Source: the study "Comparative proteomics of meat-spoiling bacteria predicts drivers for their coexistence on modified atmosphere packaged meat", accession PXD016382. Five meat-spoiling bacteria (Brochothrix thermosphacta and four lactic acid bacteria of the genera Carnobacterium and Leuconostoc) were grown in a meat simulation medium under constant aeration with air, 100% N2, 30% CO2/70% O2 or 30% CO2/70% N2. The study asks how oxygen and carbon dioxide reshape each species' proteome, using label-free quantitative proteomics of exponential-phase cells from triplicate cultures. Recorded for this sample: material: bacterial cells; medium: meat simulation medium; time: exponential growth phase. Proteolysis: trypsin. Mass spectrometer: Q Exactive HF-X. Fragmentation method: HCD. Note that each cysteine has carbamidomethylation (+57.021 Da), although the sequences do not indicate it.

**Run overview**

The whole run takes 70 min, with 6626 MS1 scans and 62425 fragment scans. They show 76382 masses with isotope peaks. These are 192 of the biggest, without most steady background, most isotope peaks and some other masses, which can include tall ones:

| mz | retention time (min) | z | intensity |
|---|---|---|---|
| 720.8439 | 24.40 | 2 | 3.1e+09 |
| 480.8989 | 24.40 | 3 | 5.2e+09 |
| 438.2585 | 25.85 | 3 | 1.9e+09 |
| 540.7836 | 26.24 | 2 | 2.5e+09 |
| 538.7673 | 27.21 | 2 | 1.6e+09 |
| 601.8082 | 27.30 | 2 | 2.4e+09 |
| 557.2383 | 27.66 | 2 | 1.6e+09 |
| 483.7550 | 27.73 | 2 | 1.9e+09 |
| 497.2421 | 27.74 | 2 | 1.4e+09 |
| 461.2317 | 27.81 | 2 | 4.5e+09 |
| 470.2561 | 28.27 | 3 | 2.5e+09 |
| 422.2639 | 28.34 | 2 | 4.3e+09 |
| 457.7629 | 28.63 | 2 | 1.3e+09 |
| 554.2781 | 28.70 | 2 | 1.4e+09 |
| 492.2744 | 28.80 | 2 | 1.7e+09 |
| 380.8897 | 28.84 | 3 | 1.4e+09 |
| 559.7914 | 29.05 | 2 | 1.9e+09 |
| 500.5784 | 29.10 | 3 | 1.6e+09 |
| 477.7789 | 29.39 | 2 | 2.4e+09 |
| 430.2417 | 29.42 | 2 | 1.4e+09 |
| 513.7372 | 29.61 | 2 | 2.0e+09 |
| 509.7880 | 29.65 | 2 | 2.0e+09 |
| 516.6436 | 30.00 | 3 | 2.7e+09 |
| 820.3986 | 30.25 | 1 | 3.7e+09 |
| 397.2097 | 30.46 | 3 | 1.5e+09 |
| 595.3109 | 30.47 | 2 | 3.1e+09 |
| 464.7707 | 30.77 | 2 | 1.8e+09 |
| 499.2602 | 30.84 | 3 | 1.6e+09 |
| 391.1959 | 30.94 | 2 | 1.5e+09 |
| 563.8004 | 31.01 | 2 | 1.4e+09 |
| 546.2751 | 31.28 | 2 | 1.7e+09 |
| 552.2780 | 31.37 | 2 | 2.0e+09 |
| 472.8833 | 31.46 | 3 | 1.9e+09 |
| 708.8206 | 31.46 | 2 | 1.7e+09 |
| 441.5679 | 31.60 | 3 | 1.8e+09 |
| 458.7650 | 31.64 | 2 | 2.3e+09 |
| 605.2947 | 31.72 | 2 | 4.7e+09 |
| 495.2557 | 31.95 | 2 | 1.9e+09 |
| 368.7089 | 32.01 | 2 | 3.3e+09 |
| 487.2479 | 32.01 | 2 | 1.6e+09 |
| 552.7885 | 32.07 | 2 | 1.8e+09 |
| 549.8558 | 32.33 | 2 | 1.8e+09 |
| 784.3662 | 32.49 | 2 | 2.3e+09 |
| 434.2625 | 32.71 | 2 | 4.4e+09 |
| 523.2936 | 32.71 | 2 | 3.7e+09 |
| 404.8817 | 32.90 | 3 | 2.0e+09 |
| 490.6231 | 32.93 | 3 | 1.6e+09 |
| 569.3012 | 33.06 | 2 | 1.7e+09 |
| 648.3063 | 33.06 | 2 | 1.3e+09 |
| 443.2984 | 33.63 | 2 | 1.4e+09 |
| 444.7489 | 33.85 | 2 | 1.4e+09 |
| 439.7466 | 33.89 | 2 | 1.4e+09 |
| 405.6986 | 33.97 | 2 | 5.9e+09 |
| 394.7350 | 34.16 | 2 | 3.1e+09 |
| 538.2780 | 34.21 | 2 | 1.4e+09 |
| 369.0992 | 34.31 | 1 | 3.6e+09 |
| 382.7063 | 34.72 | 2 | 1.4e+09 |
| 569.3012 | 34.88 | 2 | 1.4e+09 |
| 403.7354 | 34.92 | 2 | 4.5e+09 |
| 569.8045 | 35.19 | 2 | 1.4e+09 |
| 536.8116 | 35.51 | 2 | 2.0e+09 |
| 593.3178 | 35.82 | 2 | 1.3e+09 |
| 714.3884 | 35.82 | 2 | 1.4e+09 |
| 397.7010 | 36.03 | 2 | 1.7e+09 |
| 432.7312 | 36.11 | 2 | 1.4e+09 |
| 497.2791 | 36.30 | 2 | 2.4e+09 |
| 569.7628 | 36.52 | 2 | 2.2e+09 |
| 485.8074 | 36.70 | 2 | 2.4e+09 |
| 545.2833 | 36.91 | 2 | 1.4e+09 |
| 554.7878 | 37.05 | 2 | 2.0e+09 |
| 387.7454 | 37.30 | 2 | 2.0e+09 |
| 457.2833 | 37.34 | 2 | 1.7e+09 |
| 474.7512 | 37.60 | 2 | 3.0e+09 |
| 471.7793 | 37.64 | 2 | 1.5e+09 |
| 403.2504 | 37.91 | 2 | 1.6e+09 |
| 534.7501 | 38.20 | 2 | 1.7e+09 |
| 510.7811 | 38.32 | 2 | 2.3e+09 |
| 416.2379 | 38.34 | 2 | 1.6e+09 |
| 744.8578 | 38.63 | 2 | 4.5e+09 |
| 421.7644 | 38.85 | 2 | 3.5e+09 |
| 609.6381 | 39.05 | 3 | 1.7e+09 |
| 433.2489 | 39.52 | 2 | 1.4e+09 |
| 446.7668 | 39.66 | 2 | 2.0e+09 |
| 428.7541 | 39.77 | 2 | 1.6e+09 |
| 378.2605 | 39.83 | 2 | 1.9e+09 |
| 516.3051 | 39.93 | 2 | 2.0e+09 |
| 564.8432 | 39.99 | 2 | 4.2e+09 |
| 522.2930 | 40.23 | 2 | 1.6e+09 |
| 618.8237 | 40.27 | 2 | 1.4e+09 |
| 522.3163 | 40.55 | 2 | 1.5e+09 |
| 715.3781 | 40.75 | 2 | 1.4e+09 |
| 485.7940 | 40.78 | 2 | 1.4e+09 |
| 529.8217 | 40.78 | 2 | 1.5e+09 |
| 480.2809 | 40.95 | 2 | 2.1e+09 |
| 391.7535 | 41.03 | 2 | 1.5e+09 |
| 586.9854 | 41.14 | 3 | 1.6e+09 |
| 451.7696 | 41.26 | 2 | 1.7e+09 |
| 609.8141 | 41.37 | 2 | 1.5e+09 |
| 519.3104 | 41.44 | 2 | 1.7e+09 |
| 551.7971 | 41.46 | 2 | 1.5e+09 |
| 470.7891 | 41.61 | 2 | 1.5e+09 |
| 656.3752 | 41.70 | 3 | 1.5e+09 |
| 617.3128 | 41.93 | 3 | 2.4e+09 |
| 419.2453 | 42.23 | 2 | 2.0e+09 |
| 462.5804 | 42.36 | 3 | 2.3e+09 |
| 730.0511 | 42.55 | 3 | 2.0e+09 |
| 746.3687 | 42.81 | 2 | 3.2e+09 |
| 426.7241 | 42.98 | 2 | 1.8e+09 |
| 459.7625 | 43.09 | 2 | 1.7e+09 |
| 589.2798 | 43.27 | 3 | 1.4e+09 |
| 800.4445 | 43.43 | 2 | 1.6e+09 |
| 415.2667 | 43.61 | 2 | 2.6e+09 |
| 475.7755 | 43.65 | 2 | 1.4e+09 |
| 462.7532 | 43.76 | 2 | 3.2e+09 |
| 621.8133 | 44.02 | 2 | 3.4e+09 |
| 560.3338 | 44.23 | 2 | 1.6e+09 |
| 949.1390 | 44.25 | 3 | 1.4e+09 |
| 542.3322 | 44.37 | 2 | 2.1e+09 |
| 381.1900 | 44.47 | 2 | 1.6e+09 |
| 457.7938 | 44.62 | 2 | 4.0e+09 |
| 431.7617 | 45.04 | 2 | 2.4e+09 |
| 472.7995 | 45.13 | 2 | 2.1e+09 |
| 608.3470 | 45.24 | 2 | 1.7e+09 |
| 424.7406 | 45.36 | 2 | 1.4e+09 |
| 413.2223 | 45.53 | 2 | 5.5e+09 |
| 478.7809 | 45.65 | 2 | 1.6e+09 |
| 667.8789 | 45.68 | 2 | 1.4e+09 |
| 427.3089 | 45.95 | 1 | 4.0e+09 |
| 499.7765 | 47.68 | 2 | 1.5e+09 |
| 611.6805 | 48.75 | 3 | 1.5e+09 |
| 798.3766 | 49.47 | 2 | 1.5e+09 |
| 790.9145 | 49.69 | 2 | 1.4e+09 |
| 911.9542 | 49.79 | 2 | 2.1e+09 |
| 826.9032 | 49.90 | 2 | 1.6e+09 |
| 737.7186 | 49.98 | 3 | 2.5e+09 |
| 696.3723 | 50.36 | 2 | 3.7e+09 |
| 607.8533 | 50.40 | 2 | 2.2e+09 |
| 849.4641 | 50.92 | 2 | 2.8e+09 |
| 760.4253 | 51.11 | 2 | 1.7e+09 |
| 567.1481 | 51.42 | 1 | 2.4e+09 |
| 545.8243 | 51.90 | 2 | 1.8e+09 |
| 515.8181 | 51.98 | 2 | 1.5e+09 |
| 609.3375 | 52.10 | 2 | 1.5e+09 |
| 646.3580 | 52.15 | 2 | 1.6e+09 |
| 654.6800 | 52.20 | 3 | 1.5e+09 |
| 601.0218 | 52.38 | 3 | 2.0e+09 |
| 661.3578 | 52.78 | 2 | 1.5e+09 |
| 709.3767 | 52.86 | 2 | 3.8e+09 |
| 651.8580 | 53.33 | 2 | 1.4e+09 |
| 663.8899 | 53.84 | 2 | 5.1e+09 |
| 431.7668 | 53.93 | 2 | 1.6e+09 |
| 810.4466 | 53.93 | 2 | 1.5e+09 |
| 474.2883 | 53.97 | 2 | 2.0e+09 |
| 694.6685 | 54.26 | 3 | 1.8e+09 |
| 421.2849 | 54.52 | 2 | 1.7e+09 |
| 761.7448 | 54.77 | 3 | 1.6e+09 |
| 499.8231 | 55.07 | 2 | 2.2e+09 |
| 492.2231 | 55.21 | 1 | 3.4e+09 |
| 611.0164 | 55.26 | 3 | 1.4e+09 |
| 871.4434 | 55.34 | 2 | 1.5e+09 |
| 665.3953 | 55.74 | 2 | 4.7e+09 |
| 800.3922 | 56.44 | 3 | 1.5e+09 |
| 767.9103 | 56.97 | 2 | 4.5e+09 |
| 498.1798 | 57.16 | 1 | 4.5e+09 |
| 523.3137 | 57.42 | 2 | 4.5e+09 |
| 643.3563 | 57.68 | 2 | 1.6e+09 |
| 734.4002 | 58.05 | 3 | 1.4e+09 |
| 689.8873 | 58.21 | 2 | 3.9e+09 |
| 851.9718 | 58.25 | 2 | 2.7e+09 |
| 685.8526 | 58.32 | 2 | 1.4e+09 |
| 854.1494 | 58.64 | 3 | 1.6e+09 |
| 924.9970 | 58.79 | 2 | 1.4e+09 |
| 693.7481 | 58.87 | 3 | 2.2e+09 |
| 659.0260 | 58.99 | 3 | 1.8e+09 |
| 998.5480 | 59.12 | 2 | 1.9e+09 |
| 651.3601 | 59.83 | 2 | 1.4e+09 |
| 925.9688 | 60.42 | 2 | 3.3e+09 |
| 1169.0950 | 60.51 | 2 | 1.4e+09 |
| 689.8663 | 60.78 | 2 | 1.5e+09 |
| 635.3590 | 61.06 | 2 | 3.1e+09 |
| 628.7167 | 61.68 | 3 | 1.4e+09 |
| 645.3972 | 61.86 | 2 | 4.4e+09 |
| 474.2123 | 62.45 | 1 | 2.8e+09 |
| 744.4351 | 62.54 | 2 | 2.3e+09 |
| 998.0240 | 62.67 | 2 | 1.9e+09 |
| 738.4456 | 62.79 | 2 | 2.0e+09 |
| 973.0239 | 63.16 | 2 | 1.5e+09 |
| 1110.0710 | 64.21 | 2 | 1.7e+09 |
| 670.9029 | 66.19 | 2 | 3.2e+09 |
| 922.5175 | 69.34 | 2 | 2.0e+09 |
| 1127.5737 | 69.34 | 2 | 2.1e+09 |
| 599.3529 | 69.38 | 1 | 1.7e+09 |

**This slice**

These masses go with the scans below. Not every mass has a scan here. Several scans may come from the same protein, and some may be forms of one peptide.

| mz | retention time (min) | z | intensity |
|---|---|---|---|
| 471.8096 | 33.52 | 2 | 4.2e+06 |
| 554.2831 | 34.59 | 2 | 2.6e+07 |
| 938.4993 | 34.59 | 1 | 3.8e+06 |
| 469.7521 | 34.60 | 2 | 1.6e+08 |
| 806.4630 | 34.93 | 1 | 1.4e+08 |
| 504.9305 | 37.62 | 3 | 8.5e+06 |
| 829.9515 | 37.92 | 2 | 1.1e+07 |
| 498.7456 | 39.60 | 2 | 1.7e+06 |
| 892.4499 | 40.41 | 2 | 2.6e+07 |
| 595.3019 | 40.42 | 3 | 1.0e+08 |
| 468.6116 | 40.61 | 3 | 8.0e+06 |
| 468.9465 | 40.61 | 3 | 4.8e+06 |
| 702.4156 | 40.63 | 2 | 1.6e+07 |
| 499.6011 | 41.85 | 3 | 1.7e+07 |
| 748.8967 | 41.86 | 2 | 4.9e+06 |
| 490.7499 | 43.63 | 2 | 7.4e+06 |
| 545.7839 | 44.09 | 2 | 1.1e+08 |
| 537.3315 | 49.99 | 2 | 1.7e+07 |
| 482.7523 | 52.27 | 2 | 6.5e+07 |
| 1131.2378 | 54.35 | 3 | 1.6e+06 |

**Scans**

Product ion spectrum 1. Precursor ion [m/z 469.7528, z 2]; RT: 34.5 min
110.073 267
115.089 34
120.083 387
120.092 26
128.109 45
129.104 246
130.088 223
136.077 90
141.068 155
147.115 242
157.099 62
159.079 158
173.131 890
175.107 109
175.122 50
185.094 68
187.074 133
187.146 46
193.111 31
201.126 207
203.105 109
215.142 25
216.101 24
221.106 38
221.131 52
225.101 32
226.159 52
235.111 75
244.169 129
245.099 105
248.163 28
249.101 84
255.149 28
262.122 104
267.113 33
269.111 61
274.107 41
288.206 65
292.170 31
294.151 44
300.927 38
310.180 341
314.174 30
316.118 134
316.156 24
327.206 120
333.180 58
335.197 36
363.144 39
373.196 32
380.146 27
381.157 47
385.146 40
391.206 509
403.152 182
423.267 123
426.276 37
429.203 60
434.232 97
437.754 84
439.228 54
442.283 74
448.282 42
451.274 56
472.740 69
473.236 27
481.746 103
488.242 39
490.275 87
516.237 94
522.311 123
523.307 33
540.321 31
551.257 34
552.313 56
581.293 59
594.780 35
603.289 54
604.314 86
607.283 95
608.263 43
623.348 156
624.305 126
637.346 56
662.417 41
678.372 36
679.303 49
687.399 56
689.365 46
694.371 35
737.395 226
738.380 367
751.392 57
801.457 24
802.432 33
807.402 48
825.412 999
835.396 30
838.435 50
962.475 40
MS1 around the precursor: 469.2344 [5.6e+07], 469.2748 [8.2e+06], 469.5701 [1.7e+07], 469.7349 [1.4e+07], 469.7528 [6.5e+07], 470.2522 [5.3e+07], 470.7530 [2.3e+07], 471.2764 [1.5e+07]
Labelled peaks: 147.115 = y1 +K | 310.180 = y2 +Y | 423.267 = y3 +I | 552.313 = y4 +E | 623.348 = y5 +A | 738.380 = y6 +N[+0.9840] | 825.412 = y7 +S | 201.126 = b2 +IS | 316.156 = b3 +N[+0.9840] | 516.237 = b5 +AE | 129.104 = y1-H2O | 130.088 = y1-NH3 | 292.170 = y2-H2O | 807.402 = y7-H2O | 173.131 = a2 | 488.242 = a5 | 274.107 = SN[+0.9840]A internal | 314.174 = AEI internal | 316.118 = N[+0.9840]AE internal | 403.152 = SN[+0.9840]AE internal | 429.203 = N[+0.9840]AEI internal | 136.077 = immonium Y
Top hit: ISN[+0.9840]AEIYK 99%
Source protein: Fructose-specific PTS transporter subunit EIIC (RAK27_05935, A0AAW9K4L0)

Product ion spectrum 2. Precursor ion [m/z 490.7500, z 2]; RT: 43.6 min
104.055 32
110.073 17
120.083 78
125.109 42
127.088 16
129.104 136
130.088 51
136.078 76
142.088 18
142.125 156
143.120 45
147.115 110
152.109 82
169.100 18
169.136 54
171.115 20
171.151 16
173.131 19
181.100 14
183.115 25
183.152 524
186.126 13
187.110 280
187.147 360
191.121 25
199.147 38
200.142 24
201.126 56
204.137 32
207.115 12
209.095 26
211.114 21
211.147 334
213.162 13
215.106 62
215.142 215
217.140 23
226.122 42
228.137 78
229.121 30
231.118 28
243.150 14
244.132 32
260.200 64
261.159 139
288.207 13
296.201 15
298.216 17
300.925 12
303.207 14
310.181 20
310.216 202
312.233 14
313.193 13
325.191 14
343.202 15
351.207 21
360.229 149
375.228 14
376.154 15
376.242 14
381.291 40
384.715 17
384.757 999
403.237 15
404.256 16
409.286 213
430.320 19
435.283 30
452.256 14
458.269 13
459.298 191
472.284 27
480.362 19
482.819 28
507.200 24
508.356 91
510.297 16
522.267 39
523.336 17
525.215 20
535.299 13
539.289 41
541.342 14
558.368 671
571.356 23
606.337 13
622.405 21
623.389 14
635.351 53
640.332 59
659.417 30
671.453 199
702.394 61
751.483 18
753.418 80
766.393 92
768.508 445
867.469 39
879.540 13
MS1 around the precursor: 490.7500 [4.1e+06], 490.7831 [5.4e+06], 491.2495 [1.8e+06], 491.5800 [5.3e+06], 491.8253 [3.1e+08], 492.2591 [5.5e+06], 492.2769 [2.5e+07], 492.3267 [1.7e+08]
Labelled peaks: 147.115 = y1 +K | 260.200 = y2 +L | 375.228 = y3 +D | 522.267 = y4 +M[+15.9949] | 635.351 = y5 +I | 766.393 = y6 +M | 215.106 = b2 +DV | 129.104 = y1-H2O | 130.088 = y1-NH3 | 458.269 = y4-CH4SO | 571.356 = y5-CH4SO | 702.394 = y6-CH4SO | 187.110 = a2 | 104.055 = immonium M
Top hit: DVMIM[+15.9949]DLK 90%
Source protein: Fructose-specific PTS transporter subunit EIIC (RAK27_05935, A0AAW9K4L0)

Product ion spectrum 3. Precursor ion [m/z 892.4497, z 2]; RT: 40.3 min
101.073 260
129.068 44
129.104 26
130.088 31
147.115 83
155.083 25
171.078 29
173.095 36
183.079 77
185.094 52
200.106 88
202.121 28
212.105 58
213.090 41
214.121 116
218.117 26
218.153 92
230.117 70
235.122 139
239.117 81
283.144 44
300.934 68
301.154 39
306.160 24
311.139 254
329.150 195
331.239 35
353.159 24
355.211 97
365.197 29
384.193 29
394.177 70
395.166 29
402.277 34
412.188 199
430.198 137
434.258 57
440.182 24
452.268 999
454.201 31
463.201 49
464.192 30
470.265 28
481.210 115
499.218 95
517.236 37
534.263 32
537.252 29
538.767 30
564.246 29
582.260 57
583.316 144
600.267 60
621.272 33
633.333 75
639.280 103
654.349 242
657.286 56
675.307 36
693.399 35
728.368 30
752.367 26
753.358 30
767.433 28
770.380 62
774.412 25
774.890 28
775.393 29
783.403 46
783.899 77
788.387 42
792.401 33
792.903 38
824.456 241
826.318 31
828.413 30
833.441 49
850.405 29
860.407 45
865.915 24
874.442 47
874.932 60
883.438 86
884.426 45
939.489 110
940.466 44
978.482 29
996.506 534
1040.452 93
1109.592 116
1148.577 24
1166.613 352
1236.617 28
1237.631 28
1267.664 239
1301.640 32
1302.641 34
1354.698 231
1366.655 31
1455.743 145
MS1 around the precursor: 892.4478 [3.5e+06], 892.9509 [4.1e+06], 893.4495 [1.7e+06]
Labelled peaks: 147.115 = y1 +K | 218.153 = y2 +A | 355.211 = y3 +H | 452.268 = y4 +P | 654.349 = y6 +AM | 767.433 = y7 +I | 824.456 = y8 +G | 939.489 = y9 +D | 996.506 = y10 +G | 1109.592 = y11 +L | 1166.613 = y12 +G | 1267.664 = y13 +T | 1354.698 = y14 +S | 1455.743 = y15 +T | 792.401 = y16++ +Q | 329.150 = b3 +EAQ | 430.198 = b4 +T | 517.236 = b5 +S | 675.307 = b7 +TG | 788.387 = b8 +L | 129.104 = y1-H2O | 130.088 = y1-NH3 | 434.258 = y4-H2O | 783.403 = y16-H2O++ | 783.899 = y16-NH3++ | 183.079 = b2-H2O | 311.139 = b3-H2O | 412.188 = b4-H2O | 499.218 = b5-H2O | 600.267 = b6-H2O | 657.286 = b7-H2O | 770.380 = b8-H2O | 173.095 = a2 | 301.154 = a3 | 883.438 = precursor-H2O++ | 200.106 = AQ internal | 202.121 = QT-CO internal | 212.105 = QT-H2O internal | 230.117 = QT internal | 235.122 = PH internal | 306.160 = PHA internal | 101.073 = immonium Q | 792.903 = y16++ isotope
Top hit: EAQTSTGLGDGIAMPHAK 99%
Source protein: Fructose-specific PTS transporter subunit EIIC (RAK27_05935, A0AAW9K4L0)

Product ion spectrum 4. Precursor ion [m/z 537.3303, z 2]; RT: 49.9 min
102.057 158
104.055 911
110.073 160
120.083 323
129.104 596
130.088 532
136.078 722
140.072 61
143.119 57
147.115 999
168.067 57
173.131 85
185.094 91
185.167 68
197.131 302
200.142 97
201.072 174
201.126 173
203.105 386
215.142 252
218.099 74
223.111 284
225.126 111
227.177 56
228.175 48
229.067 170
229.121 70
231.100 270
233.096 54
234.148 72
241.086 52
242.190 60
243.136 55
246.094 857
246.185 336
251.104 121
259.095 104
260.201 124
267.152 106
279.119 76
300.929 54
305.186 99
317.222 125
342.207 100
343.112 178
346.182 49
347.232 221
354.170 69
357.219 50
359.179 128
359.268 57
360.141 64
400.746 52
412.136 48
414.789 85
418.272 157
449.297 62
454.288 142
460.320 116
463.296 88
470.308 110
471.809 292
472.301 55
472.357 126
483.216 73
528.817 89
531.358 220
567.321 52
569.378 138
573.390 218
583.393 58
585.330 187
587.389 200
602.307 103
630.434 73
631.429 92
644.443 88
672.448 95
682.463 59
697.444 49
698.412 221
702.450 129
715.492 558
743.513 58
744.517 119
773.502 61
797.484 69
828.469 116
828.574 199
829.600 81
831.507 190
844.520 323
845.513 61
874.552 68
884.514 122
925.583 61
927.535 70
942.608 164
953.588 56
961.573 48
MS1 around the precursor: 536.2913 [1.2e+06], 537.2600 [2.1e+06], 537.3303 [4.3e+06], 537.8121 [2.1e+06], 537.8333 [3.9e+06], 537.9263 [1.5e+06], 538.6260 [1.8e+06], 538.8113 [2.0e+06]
Labelled peaks: 147.115 = y1 +K | 246.185 = y2 +V | 359.268 = y3 +L | 472.357 = y4 +L | 587.389 = y5 +D | 715.492 = y6 +K | 828.574 = y7 +I | 414.789 = y7++ | 942.608 = y8 +N | 471.809 = y8++ | 246.094 = b2 +MN | 359.179 = b3 +I | 602.307 = b5 +KD | 828.469 = b7 +LL | 927.535 = b8 +V | 129.104 = y1-H2O | 130.088 = y1-NH3 | 228.175 = y2-H2O | 569.378 = y5-H2O | 925.583 = y8-NH3 | 463.296 = y8-NH3++ | 229.067 = b2-NH3 | 218.099 = a2 | 528.817 = precursor-NH3++ | 342.207 = DLL internal | 357.219 = IKD internal | 104.055 = immonium M
Top hit: MNIKDLLVK 99%
Source protein: Fructose-specific PTS transporter subunit EIIC (RAK27_05935, A0AAW9K4L0)

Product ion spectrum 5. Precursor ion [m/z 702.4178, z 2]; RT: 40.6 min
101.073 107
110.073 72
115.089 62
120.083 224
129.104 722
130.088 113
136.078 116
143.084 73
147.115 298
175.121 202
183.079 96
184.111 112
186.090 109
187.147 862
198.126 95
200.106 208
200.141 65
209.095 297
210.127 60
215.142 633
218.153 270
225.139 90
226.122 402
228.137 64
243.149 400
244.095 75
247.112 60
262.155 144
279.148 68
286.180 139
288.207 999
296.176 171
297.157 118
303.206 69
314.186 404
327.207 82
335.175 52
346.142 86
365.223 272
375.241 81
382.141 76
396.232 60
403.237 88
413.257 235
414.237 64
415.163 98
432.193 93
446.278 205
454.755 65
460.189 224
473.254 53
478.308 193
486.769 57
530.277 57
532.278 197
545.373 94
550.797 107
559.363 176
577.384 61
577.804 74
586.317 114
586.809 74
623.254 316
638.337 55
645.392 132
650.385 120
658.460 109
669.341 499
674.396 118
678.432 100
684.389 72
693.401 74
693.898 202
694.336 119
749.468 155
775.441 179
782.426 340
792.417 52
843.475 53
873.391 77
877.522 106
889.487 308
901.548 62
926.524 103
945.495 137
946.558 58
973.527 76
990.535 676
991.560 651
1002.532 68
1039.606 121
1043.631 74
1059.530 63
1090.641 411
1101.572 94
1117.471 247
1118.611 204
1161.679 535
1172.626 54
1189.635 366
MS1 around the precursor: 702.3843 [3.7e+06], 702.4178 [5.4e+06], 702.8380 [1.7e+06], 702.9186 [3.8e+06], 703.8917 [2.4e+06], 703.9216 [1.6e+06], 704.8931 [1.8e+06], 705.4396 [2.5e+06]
Labelled peaks: 147.115 = y1 +K | 218.153 = y2 +A | 365.223 = y3 +F | 478.308 = y4 +L | 577.384 = y5 +V | 678.432 = y6 +T | 749.468 = y7 +A | 375.241 = y7++ | 877.522 = y8 +Q | 991.560 = y9 +N | 1090.641 = y10 +V | 1161.679 = y11 +A | 645.392 = y12++ +K | 243.149 = b2 +NK | 314.186 = b3 +A | 413.257 = b4 +V | 926.524 = b9 | 1039.606 = b10 +L | 129.104 = y1-H2O | 130.088 = y1-NH3 | 200.141 = y2-H2O | 225.139 = b2-H2O | 226.122 = b2-NH3 | 296.176 = b3-H2O | 297.157 = b3-NH3 | 396.232 = b4-NH3 | 638.337 = b6-NH3 | 454.755 = b9-H2O++ | 693.401 = precursor-H2O++ | 693.898 = precursor-NH3++ | 101.073 = immonium Q | 120.083 = immonium F
Top hit: NKAVNQATVLFAK 90%
Source protein: Fructose-specific PTS transporter subunit EIIC (RAK27_05935, A0AAW9K4L0)
Likely interfering peptide: TLAQTNTDIALSR (2+, m/z 702.39): 175.121 = y1 | 215.142 = b2 | 262.155 = y2 | 286.180 = b3 | 446.278 = y4 | 559.363 = y5 | 674.396 = y6 | 775.441 = y7 | 889.487 = y8 | 990.535 = y9 | 1189.635 = y11

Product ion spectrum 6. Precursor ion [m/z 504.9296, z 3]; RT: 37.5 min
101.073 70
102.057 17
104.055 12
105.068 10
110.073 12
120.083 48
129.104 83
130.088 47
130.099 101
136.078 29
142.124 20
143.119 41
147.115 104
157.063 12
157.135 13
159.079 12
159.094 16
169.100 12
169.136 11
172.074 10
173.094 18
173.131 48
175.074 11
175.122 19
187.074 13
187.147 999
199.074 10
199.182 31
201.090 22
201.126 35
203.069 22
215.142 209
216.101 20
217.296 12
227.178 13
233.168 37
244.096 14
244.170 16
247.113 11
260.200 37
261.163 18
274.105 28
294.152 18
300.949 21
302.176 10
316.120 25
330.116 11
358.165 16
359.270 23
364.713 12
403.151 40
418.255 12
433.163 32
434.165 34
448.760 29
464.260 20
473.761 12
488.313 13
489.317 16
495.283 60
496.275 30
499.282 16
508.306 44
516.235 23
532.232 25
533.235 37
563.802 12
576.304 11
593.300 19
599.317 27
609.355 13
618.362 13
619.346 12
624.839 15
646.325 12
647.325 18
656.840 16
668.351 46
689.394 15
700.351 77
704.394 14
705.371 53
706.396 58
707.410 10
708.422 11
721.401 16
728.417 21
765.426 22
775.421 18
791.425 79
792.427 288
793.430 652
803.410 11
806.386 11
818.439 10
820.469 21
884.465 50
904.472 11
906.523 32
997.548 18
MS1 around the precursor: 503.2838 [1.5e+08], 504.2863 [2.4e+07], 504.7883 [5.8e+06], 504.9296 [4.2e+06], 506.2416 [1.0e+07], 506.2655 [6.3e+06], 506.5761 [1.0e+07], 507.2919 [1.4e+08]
Against scan 1, this peptide measures about 574.28 Da heavier. Recurring here: that scan's b2, b5 and y1. Moved by the same mass: that scan's y2 to 884.465 (y7 here), y3 to 997.548 (y8 here).
Labelled peaks: 147.115 = y1 +K | 294.152 = y2 +M[+15.9949] | 464.260 = y4 +GI | 593.300 = y5 +E | 721.401 = y6 +K | 884.465 = y7 +Y | 997.548 = y8 +I | 499.282 = y8++ | 563.802 = y9++ +E | 599.317 = y10++ +A | 656.840 = y11++ +N[+0.9840] | 700.351 = y12++ +S | 201.126 = b2 +IS | 516.235 = b5 +N[+0.9840]AE | 129.104 = y1-H2O | 130.088 = y1-NH3 | 820.469 = y7-CH4SO | 624.839 = y11-CH4SO++ | 668.351 = y12-CH4SO++ | 173.131 = a2 | 102.057 = immonium E | 104.055 = immonium M | 136.078 = immonium Y
Top hit: ISN[+0.9840]AEIYKEGIM[+15.9949]K 90%
Source protein: Fructose-specific PTS transporter subunit EIIC (RAK27_05935, A0AAW9K4L0)

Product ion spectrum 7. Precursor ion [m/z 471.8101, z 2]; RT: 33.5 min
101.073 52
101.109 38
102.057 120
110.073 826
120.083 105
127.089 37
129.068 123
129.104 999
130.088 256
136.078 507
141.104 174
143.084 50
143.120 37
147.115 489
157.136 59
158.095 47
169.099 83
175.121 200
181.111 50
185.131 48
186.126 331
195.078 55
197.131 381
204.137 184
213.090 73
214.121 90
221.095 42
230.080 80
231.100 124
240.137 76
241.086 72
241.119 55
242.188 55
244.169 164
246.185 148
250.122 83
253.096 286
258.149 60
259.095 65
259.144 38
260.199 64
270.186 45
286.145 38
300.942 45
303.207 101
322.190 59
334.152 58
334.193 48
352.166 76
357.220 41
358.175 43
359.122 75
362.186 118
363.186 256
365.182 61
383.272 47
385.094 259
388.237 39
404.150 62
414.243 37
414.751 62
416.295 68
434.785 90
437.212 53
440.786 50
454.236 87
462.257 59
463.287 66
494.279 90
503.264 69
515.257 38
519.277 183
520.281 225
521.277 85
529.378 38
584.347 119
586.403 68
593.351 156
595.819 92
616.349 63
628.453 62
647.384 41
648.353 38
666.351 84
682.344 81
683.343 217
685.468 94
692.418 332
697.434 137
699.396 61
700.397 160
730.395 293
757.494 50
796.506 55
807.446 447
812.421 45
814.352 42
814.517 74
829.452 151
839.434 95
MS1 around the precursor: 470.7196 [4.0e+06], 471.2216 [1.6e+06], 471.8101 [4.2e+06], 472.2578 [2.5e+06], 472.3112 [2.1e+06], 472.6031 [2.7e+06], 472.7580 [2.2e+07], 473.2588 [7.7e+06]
Labelled peaks: 147.115 = y1 +K | 246.185 = y2 +V | 814.517 = y7 | 242.188 = b2 +KI | 584.347 = b5 +NDL | 697.434 = b6 +L | 796.506 = b7 +V | 129.104 = y1-H2O | 130.088 = y1-NH3 | 454.236 = b4-NH3 | 101.109 = a1
Top hit: KINDLLVK 65%
Source protein: a variant or close relative of Fructose-specific PTS transporter subunit EIIC (RAK27_05935, A0AAW9K4L0), if the peptide is right
Likely interfering peptide: HDVVAFTR (2+, m/z 472.76): 175.121 = y1 | 253.096 = b2 | 352.166 = b3 | 494.279 = y4 | 593.351 = y5 | 692.418 = y6 | 807.446 = y7

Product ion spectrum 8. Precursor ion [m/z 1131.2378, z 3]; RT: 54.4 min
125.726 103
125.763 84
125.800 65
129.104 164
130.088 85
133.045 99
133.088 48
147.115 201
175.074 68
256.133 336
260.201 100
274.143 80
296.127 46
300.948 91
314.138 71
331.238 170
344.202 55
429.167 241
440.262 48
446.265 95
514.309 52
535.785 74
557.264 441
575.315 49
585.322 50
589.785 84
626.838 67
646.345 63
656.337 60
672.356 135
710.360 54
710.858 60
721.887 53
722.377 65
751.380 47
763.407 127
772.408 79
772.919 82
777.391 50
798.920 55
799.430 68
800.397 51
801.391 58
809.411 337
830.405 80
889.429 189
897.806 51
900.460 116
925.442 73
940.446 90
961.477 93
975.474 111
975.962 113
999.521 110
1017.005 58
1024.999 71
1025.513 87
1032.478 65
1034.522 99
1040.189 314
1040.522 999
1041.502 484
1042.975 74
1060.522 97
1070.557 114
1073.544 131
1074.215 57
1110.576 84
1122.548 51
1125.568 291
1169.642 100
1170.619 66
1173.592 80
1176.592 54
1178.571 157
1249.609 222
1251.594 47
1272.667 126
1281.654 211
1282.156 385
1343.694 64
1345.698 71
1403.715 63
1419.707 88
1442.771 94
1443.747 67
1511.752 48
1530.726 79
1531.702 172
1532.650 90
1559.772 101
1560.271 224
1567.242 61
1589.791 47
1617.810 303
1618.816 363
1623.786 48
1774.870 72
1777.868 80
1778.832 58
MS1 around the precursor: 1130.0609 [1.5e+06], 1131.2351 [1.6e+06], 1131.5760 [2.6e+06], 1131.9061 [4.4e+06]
Labelled peaks: 147.115 = y1 +K | 260.201 = y2 +L | 331.238 = y3 +A | 446.265 = y4 +D | 575.315 = y5 +E | 646.345 = y6 +A | 777.391 = y7 +M | 940.446 = y8 +Y | 1041.502 = y9 +T | 1178.571 = y10 +H | 589.785 = y10++ | 1249.609 = y11 +A | 1419.707 = y13 +GI | 710.360 = y13++ | 1617.810 = y15 +PT | 809.411 = y15++ | 1777.868 = y16 +C | 889.429 = y16++ | 975.474 = y18++ +TA | 1024.999 = y19++ +V | 1060.522 = y20++ +A | 1281.654 = y24++ | 1345.698 = y25++ +K | 1559.772 = y29++ | 1040.189 = y29+++ | 1530.726 = b29++ | 129.104 = y1-H2O | 130.088 = y1-NH3 | 800.397 = y15-H2O++ | 256.133 = SAP internal | 296.127 = PSE-H2O internal | 314.138 = PSE internal | 344.202 = PFV internal | 429.167 = PSED internal | 514.309 = PFVVA internal | 557.264 = PSEDK internal | 133.045 = immonium C(cam) | 710.858 = y13++ isotope | 1040.522 = y29+++ isotope | 1282.156 = y24++ isotope | 1560.271 = y29++ isotope | 1618.816 = y15 isotope
Top hit: NSAPSEDKPFVVAVTACPTGIAHTYMAEDALK picked at isotope +1 95%
Source protein: Fructose-specific PTS transporter subunit EIIC (RAK27_05935, A0AAW9K4L0)

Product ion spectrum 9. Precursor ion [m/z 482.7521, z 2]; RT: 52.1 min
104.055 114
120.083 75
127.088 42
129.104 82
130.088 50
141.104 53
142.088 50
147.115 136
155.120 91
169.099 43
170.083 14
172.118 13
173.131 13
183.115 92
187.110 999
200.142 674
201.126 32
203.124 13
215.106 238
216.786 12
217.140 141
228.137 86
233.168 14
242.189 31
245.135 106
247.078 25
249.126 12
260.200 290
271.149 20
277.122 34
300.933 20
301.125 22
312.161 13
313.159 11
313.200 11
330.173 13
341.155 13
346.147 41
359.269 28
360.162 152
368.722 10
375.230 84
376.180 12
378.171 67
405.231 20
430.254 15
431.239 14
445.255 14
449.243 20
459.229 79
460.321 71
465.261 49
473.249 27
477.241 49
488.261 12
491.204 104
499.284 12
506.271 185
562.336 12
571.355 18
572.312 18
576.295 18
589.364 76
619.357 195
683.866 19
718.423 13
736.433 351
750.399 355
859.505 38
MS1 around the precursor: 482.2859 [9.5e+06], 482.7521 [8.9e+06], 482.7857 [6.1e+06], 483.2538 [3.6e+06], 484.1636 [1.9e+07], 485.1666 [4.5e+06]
Compared with scan 2, the neutral mass is about 16.00 Da lighter. Shared peaks include scan 2's b2, y1, y2 and y3. Shifted by that mass: scan 2's y4 to 506.271, y5 to 619.357, y6 to 750.399.
Labelled peaks: 147.115 = y1 +K | 260.200 = y2 +L | 375.230 = y3 +D | 506.271 = y4 +M | 619.357 = y5 +I | 750.399 = y6 +M | 215.106 = b2 +DV | 346.147 = b3 +M | 459.229 = b4 +I | 129.104 = y1-H2O | 130.088 = y1-NH3 | 242.189 = y2-H2O | 488.261 = y4-H2O | 187.110 = a2 | 431.239 = a4 | 217.140 = MI-CO internal | 245.135 = MI internal | 247.078 = MD internal | 360.162 = IMD internal | 376.180 = MIM internal | 473.249 = IMDL internal | 491.204 = MIMD internal | 104.055 = immonium M
Top hit: DVMIMDLK 99%
Source protein: Fructose-specific PTS transporter subunit EIIC (RAK27_05935, A0AAW9K4L0)

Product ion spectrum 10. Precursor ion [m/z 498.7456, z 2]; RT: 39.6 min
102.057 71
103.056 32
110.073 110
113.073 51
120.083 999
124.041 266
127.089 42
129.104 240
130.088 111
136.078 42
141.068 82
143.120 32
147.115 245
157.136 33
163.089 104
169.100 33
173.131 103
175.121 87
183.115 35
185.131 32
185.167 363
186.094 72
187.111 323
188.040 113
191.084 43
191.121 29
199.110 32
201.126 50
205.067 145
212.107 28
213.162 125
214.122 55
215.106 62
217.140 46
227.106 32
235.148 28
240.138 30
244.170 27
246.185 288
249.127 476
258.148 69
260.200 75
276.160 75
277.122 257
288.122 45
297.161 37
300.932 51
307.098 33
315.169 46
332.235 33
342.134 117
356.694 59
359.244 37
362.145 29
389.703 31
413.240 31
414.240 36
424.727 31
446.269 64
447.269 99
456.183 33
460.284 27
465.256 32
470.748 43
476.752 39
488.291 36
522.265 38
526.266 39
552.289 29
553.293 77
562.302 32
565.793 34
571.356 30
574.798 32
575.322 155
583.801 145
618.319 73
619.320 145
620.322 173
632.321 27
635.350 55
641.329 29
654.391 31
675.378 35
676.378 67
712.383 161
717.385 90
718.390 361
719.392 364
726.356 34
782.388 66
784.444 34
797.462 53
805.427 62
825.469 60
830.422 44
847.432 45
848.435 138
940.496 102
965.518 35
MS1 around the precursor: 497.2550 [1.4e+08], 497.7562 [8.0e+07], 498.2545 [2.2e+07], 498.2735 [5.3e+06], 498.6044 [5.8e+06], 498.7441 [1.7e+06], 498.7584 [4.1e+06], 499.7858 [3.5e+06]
Against scan 2, the neutral mass is about 15.99 Da heavier. Recurring here: scan 2's b2, y1, y2, y4 and y5. Moved by the same mass: that scan's y6 to 782.388.
Labelled peaks: 147.115 = y1 +K | 260.200 = y2 +L | 522.265 = y4 +M[+15.9949]D | 635.350 = y5 +I | 782.388 = y6 +M[+15.9949] | 215.106 = b2 +DV | 362.145 = b3 +M[+15.9949] | 129.104 = y1-H2O | 130.088 = y1-NH3 | 571.356 = y5-CH4SO | 618.319 = y5-NH3 | 718.390 = y6-CH4SO | 187.111 = a2
Top hit: DVM[+15.9949]IM[+15.9949]DLK 90%
Source protein: Fructose-specific PTS transporter subunit EIIC (RAK27_05935, A0AAW9K4L0)
Likely interfering peptide: LVNPEDIHSEAIR (3+, m/z 498.27): 175.121 = y1 | 213.162 = b2 | 359.244 = y3 | 488.291 = y4 | 575.322 = y5 | 712.383 = y6 | 825.469 = y7 | 940.496 = y8

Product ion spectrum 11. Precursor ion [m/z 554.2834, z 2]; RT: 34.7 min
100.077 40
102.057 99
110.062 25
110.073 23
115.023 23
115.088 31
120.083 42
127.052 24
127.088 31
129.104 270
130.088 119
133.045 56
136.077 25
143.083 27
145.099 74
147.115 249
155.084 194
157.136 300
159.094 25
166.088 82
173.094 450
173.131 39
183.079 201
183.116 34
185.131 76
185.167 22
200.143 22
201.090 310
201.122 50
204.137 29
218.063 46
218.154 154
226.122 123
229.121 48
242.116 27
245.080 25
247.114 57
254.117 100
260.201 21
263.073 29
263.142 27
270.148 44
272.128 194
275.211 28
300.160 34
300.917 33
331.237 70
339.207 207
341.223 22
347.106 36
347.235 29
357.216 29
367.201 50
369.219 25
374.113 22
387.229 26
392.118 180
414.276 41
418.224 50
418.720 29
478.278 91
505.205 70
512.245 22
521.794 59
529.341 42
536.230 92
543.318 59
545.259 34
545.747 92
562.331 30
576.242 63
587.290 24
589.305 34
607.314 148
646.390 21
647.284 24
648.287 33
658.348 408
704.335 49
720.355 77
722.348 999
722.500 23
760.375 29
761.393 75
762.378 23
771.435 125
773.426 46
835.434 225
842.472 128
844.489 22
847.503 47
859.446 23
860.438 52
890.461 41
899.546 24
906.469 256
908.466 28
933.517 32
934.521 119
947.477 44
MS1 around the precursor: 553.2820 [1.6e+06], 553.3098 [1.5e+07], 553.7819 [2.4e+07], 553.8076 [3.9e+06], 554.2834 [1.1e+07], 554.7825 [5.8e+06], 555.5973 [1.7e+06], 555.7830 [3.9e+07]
Labelled peaks: 147.115 = y1 +K | 218.154 = y2 +A | 331.237 = y3 +I | 478.278 = y4 +M[+15.9949] | 607.314 = y5 +E | 722.348 = y6 +D | 835.434 = y7 +I | 418.224 = y7++ | 906.469 = y8 +A | 201.090 = b2 +EA | 272.128 = b3 +A | 129.104 = y1-H2O | 130.088 = y1-NH3 | 200.143 = y2-H2O | 201.122 = y2-NH3 | 414.276 = y4-CH4SO | 543.318 = y5-CH4SO | 589.305 = y5-H2O | 658.348 = y6-CH4SO | 704.335 = y6-H2O | 771.435 = y7-CH4SO | 842.472 = y8-CH4SO | 183.079 = b2-H2O | 254.117 = b3-H2O | 367.201 = b4-H2O | 102.057 = a1 | 173.094 = a2 | 115.088 = AA-CO internal | 143.083 = AA internal | 157.136 = AI-CO internal | 185.131 = AI internal | 229.121 = ID internal | 245.080 = DE internal | 300.160 = AID internal | 392.118 = DEM[+15.9949] internal | 505.205 = IDEM[+15.9949] internal
Top hit: EAAIDEM[+15.9949]IAK picked at isotope +1 99%
Source protein: Fructose-specific PTS transporter subunit EIIC (RAK27_05935, A0AAW9K4L0)

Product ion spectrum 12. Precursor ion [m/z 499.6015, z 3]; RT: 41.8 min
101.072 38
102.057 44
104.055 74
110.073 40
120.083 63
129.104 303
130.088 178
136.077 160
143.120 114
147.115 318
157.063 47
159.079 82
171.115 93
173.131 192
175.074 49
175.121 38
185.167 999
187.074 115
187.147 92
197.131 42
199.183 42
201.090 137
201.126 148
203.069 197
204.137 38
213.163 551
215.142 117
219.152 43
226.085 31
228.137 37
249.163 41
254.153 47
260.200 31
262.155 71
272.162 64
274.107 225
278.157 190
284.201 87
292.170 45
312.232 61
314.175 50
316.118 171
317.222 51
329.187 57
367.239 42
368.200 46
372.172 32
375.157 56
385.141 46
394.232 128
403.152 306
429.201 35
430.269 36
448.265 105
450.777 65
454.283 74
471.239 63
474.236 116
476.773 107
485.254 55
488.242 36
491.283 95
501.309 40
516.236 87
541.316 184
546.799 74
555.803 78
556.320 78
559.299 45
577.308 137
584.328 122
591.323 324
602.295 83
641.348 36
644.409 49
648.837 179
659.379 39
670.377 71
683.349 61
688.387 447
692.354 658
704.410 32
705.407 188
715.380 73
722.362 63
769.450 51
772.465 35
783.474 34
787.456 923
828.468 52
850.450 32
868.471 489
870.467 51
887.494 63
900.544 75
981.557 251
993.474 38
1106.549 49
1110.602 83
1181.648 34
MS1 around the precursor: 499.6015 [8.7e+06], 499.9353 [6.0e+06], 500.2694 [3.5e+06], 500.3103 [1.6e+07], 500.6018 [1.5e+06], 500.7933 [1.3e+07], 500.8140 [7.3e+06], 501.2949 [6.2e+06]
Relative to scan 6, the neutral mass is about 15.98 Da lighter. Shared peaks include scan 6's b2, b5 and y1. Moved by the same mass: scan 6's y4 to 448.265, y5 to 577.308, y6 to 705.407, y7 to 868.471, y8 to 981.557.
Labelled peaks: 147.115 = y1 +K | 278.157 = y2 +M | 448.265 = y4 +GI | 577.308 = y5 +E | 705.407 = y6 +K | 868.471 = y7 +Y | 981.557 = y8 +I | 491.283 = y8++ | 1110.602 = y9 +E | 555.803 = y9++ | 1181.648 = y10 +A | 591.323 = y10++ | 648.837 = y11++ +N[+0.9840] | 692.354 = y12++ +S | 201.126 = b2 +IS | 516.236 = b5 +N[+0.9840]AE | 1106.549 = b10 | 129.104 = y1-H2O | 130.088 = y1-NH3 | 559.299 = y5-H2O | 546.799 = y9-H2O++ | 683.349 = y12-H2O++ | 173.131 = a2 | 488.242 = a5 | 274.107 = SN[+0.9840]A internal | 314.175 = AEI internal | 316.118 = N[+0.9840]AE internal | 403.152 = SN[+0.9840]AE internal | 429.201 = N[+0.9840]AEI internal | 102.057 = immonium E | 104.055 = immonium M | 136.077 = immonium Y
Top hit: ISN[+0.9840]AEIYKEGIMK 99%
Source protein: Fructose-specific PTS transporter subunit EIIC (RAK27_05935, A0AAW9K4L0)

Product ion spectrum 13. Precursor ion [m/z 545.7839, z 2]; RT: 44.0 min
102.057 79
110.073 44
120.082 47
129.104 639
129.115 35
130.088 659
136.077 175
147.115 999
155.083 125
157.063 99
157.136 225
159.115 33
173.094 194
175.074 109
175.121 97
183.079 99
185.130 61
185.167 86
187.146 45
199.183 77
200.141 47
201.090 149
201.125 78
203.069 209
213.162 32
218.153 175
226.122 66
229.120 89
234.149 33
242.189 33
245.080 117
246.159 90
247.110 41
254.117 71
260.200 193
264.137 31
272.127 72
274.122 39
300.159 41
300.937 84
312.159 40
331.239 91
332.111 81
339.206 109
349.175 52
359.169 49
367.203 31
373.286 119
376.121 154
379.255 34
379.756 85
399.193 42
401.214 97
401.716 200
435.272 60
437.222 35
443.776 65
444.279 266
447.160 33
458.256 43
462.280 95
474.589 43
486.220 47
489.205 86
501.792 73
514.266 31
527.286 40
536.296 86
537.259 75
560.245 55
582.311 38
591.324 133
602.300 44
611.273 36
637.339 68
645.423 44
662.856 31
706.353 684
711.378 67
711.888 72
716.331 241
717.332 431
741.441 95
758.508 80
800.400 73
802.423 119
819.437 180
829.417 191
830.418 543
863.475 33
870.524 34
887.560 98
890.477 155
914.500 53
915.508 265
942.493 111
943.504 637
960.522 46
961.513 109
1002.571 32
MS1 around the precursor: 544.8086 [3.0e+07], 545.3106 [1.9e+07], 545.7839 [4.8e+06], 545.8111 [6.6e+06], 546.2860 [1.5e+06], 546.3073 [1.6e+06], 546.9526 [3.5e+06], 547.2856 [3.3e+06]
Labelled peaks: 147.115 = y1 +K | 218.153 = y2 +A | 331.239 = y3 +I | 462.280 = y4 +M | 591.324 = y5 +E | 706.353 = y6 +D | 819.437 = y7 +I | 890.477 = y8 +A | 961.513 = y9 +A | 201.090 = b2 +EA | 272.127 = b3 +A | 129.104 = y1-H2O | 130.088 = y1-NH3 | 200.141 = y2-H2O | 201.125 = y2-NH3 | 401.214 = y7-H2O++ | 943.504 = y9-H2O | 183.079 = b2-H2O | 254.117 = b3-H2O | 367.203 = b4-H2O | 611.273 = b6-H2O | 102.057 = a1 | 173.094 = a2 | 300.159 = AID internal | 376.121 = DEM internal | 489.205 = IDEM internal
Top hit: EAAIDEMIAK 99%
Source protein: Fructose-specific PTS transporter subunit EIIC (RAK27_05935, A0AAW9K4L0)
Likely interfering peptide: SDEIRDLLK (2+, m/z 544.81): 203.069 = b2 | 260.200 = y2 | 332.111 = b3 | 373.286 = y3 | 716.331 = b6 | 829.417 = b7

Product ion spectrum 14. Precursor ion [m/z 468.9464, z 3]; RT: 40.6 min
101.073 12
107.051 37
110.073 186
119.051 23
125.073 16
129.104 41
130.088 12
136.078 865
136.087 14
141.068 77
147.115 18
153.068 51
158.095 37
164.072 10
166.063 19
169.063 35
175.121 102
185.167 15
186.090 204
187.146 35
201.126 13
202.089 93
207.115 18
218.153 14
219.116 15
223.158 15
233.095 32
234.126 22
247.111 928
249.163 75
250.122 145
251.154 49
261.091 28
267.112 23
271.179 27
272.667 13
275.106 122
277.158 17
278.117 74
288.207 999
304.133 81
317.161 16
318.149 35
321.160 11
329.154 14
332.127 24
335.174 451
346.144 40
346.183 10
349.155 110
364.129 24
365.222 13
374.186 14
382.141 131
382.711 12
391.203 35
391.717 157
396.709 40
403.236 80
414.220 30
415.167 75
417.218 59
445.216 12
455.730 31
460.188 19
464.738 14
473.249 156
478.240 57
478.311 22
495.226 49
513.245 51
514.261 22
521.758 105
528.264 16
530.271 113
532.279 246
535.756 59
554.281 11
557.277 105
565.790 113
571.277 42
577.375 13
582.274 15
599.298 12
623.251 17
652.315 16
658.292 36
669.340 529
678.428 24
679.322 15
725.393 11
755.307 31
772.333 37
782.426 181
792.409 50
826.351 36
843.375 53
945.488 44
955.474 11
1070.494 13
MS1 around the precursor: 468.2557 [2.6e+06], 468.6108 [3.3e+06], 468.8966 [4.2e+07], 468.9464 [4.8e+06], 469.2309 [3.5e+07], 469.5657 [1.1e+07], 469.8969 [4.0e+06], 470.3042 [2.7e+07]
Labelled peaks: 147.115 = y1 +K | 218.153 = y2 +A | 365.222 = y3 +F | 478.311 = y4 +L | 577.375 = y5 +V | 678.428 = y6 +T | 129.104 = y1-H2O | 130.088 = y1-NH3 | 201.126 = y2-NH3 | 101.073 = immonium Q
Top hit: NKAVNQATVLFAK picked at isotope +1 35%; or NAKVNQATVLFAK picked at isotope +1 20%
These differ by one swap of neighbours.
Source protein: Fructose-specific PTS transporter subunit EIIC (RAK27_05935, A0AAW9K4L0), if the peptide is right

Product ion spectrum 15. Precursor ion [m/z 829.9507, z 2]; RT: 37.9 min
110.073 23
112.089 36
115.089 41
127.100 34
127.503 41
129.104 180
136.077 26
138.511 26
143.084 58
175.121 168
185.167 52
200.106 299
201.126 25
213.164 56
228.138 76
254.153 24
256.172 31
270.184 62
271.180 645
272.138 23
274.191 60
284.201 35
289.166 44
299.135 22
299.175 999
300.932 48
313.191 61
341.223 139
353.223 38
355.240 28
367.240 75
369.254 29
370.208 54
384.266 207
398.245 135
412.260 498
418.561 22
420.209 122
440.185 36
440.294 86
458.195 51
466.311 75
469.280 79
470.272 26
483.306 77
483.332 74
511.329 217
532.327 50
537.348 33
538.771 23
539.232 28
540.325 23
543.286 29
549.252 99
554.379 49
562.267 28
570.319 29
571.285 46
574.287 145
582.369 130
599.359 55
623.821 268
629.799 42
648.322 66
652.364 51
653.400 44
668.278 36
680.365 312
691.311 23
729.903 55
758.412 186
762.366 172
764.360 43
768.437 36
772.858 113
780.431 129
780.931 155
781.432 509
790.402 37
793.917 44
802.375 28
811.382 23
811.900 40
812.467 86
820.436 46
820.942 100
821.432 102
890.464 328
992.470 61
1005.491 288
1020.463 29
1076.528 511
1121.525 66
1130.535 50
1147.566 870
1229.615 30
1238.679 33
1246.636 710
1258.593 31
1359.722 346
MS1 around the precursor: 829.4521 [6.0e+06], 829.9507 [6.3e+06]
Labelled peaks: 175.121 = y1 +R | 289.166 = y2 +N | 420.209 = y3 +M | 549.252 = y4 +E | 648.322 = y5 +V | 762.366 = y6 +N | 890.464 = y7 +K | 1005.491 = y8 +D | 1076.528 = y9 +A | 538.771 = y9++ | 1147.566 = y10 +A | 574.287 = y10++ | 1246.636 = y11 +V | 623.821 = y11++ | 1359.722 = y12 +I | 680.365 = y12++ | 729.903 = y13++ +V | 758.412 = y14++ +G | 143.084 = b2 +AA | 200.106 = b3 +G | 299.175 = b4 +V | 412.260 = b5 +I | 511.329 = b6 +V | 582.369 = b7 +A | 768.437 = b9 +AD | 1238.679 = b13 | 272.138 = y2-NH3 | 1130.535 = y10-NH3 | 1229.615 = y11-NH3 | 115.089 = a2 | 271.180 = a4 | 384.266 = a5 | 483.332 = a6 | 820.436 = precursor-H2O++ | 820.942 = precursor-NH3++ | 185.167 = VI-CO internal | 213.164 = VI internal | 228.138 = AGV internal | 270.184 = GVI internal | 284.201 = IVA internal | 341.223 = AGVI internal | 355.240 = IVAA internal | 369.254 = GVIV internal | 112.089 = immonium R-NH3
Top hit: AAGVIVAADKNVEMNR picked at isotope +1 99%
Source protein: Fructose-specific PTS transporter subunit EIIC (RAK27_05935, A0AAW9K4L0)

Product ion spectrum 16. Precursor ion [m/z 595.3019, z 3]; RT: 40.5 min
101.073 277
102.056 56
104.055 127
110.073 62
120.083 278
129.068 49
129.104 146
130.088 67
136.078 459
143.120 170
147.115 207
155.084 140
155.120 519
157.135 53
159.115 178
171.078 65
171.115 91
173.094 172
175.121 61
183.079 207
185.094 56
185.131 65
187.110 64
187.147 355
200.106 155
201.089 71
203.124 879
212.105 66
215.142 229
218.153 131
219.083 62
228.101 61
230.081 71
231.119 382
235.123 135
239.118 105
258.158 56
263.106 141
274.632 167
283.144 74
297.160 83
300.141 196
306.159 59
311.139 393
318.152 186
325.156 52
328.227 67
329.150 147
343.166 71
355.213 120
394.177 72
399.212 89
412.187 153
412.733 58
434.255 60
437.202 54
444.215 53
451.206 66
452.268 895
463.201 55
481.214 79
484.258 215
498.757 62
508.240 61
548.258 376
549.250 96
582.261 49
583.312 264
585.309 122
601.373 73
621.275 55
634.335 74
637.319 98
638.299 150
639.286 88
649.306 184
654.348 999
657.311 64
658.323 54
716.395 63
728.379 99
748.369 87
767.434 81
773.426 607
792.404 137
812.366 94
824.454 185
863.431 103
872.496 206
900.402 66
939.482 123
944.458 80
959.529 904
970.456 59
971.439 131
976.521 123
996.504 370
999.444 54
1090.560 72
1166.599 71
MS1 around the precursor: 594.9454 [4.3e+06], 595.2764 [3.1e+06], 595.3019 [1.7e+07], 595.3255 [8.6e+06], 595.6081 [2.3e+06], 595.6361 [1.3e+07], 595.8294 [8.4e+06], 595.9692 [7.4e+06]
The same neutral mass as scan 3, at another charge and at about the same time. Recurring here: that scan's y3, y4, y6, y7, y8, y9, y10 and y16++.
Labelled peaks: 147.115 = y1 +K | 218.153 = y2 +A | 355.213 = y3 +H | 452.268 = y4 +P | 583.312 = y5 +M | 654.348 = y6 +A | 767.434 = y7 +I | 824.454 = y8 +G | 412.733 = y8++ | 939.482 = y9 +D | 996.504 = y10 +G | 498.757 = y10++ | 634.335 = y13++ +TGL | 728.379 = y15++ +TS | 792.404 = y16++ +Q | 201.089 = b2 +EA | 329.150 = b3 +Q | 129.104 = y1-H2O | 130.088 = y1-NH3 | 434.255 = y4-H2O | 637.319 = y6-NH3 | 183.079 = b2-H2O | 311.139 = b3-H2O | 412.187 = b4-H2O | 999.444 = b11-H2O | 102.056 = a1 | 173.094 = a2 | 230.081 = GDG internal | 300.141 = AMP internal | 306.159 = PHA internal | 343.166 = GLGD internal | 437.202 = AMPH internal | 101.073 = immonium Q | 104.055 = immonium M | 110.073 = immonium H
Top hit: EAQTSTGLGDGIAMPHAK 99%
Source protein: Fructose-specific PTS transporter subunit EIIC (RAK27_05935, A0AAW9K4L0)
Likely interfering peptide: THNQGVFDAYTPEM[+15.9949]R (3+, m/z 594.61): 175.121 = y1 | 239.118 = b2 | 451.206 = y3 | 548.258 = y4 | 649.306 = y5 | 812.366 = y6 | 970.456 = b9

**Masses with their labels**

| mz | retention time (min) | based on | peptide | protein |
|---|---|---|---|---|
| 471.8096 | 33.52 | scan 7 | KINDLLVK (uncertain) | a variant or close relative of Fructose-specific PTS transporter subunit EIIC (A0AAW9K4L0), if the peptide is right |
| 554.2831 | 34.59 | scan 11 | EAAIDEM[+15.9949]IAK picked at isotope +1 | Fructose-specific PTS transporter subunit EIIC (A0AAW9K4L0) |
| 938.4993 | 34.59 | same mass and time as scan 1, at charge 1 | ISN[+0.9840]AEIYK | Fructose-specific PTS transporter subunit EIIC (A0AAW9K4L0) |
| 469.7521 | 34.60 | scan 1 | ISN[+0.9840]AEIYK | Fructose-specific PTS transporter subunit EIIC (A0AAW9K4L0) |
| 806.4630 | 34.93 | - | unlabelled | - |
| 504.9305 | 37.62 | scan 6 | ISN[+0.9840]AEIYKEGIM[+15.9949]K | Fructose-specific PTS transporter subunit EIIC (A0AAW9K4L0) |
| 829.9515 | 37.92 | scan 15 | AAGVIVAADKNVEMNR picked at isotope +1 | Fructose-specific PTS transporter subunit EIIC (A0AAW9K4L0) |
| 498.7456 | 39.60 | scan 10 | DVM[+15.9949]IM[+15.9949]DLK | Fructose-specific PTS transporter subunit EIIC (A0AAW9K4L0) |
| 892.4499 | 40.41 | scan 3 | EAQTSTGLGDGIAMPHAK | Fructose-specific PTS transporter subunit EIIC (A0AAW9K4L0) |
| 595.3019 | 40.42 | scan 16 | EAQTSTGLGDGIAMPHAK | Fructose-specific PTS transporter subunit EIIC (A0AAW9K4L0) |
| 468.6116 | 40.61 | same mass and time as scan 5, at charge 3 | NKAVNQATVLFAK | Fructose-specific PTS transporter subunit EIIC (A0AAW9K4L0) |
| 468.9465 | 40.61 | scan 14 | NKAVNQATVLFAK picked at isotope +1 (only a guess) | Fructose-specific PTS transporter subunit EIIC (A0AAW9K4L0), if the peptide is right |
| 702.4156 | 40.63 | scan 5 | NKAVNQATVLFAK | Fructose-specific PTS transporter subunit EIIC (A0AAW9K4L0) |
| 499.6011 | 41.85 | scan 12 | ISN[+0.9840]AEIYKEGIMK | Fructose-specific PTS transporter subunit EIIC (A0AAW9K4L0) |
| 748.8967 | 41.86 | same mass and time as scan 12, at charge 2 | ISN[+0.9840]AEIYKEGIMK | Fructose-specific PTS transporter subunit EIIC (A0AAW9K4L0) |
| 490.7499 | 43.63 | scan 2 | DVMIM[+15.9949]DLK | Fructose-specific PTS transporter subunit EIIC (A0AAW9K4L0) |
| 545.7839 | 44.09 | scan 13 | EAAIDEMIAK | Fructose-specific PTS transporter subunit EIIC (A0AAW9K4L0) |
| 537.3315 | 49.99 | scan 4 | MNIKDLLVK | Fructose-specific PTS transporter subunit EIIC (A0AAW9K4L0) |
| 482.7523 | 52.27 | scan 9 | DVMIMDLK | Fructose-specific PTS transporter subunit EIIC (A0AAW9K4L0) |
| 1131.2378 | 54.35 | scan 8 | NSAPSEDKPFVVAVTACPTGIAHTYMAEDALK picked at isotope +1 | Fructose-specific PTS transporter subunit EIIC (A0AAW9K4L0) |

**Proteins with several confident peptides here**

- Scans 1, 2, 3, 4, 5, 6, 8, 9, 10, 11, 12, 13, 15 and 16: 9 peptides of Fructose-specific PTS transporter subunit EIIC (RAK27_05935, A0AAW9K4L0). These scans cover residues 1-17, 22-31, 38-50, 52-82, 166-197 and 229-244 of its 629 residues. Scans 7 and 14 may belong here too.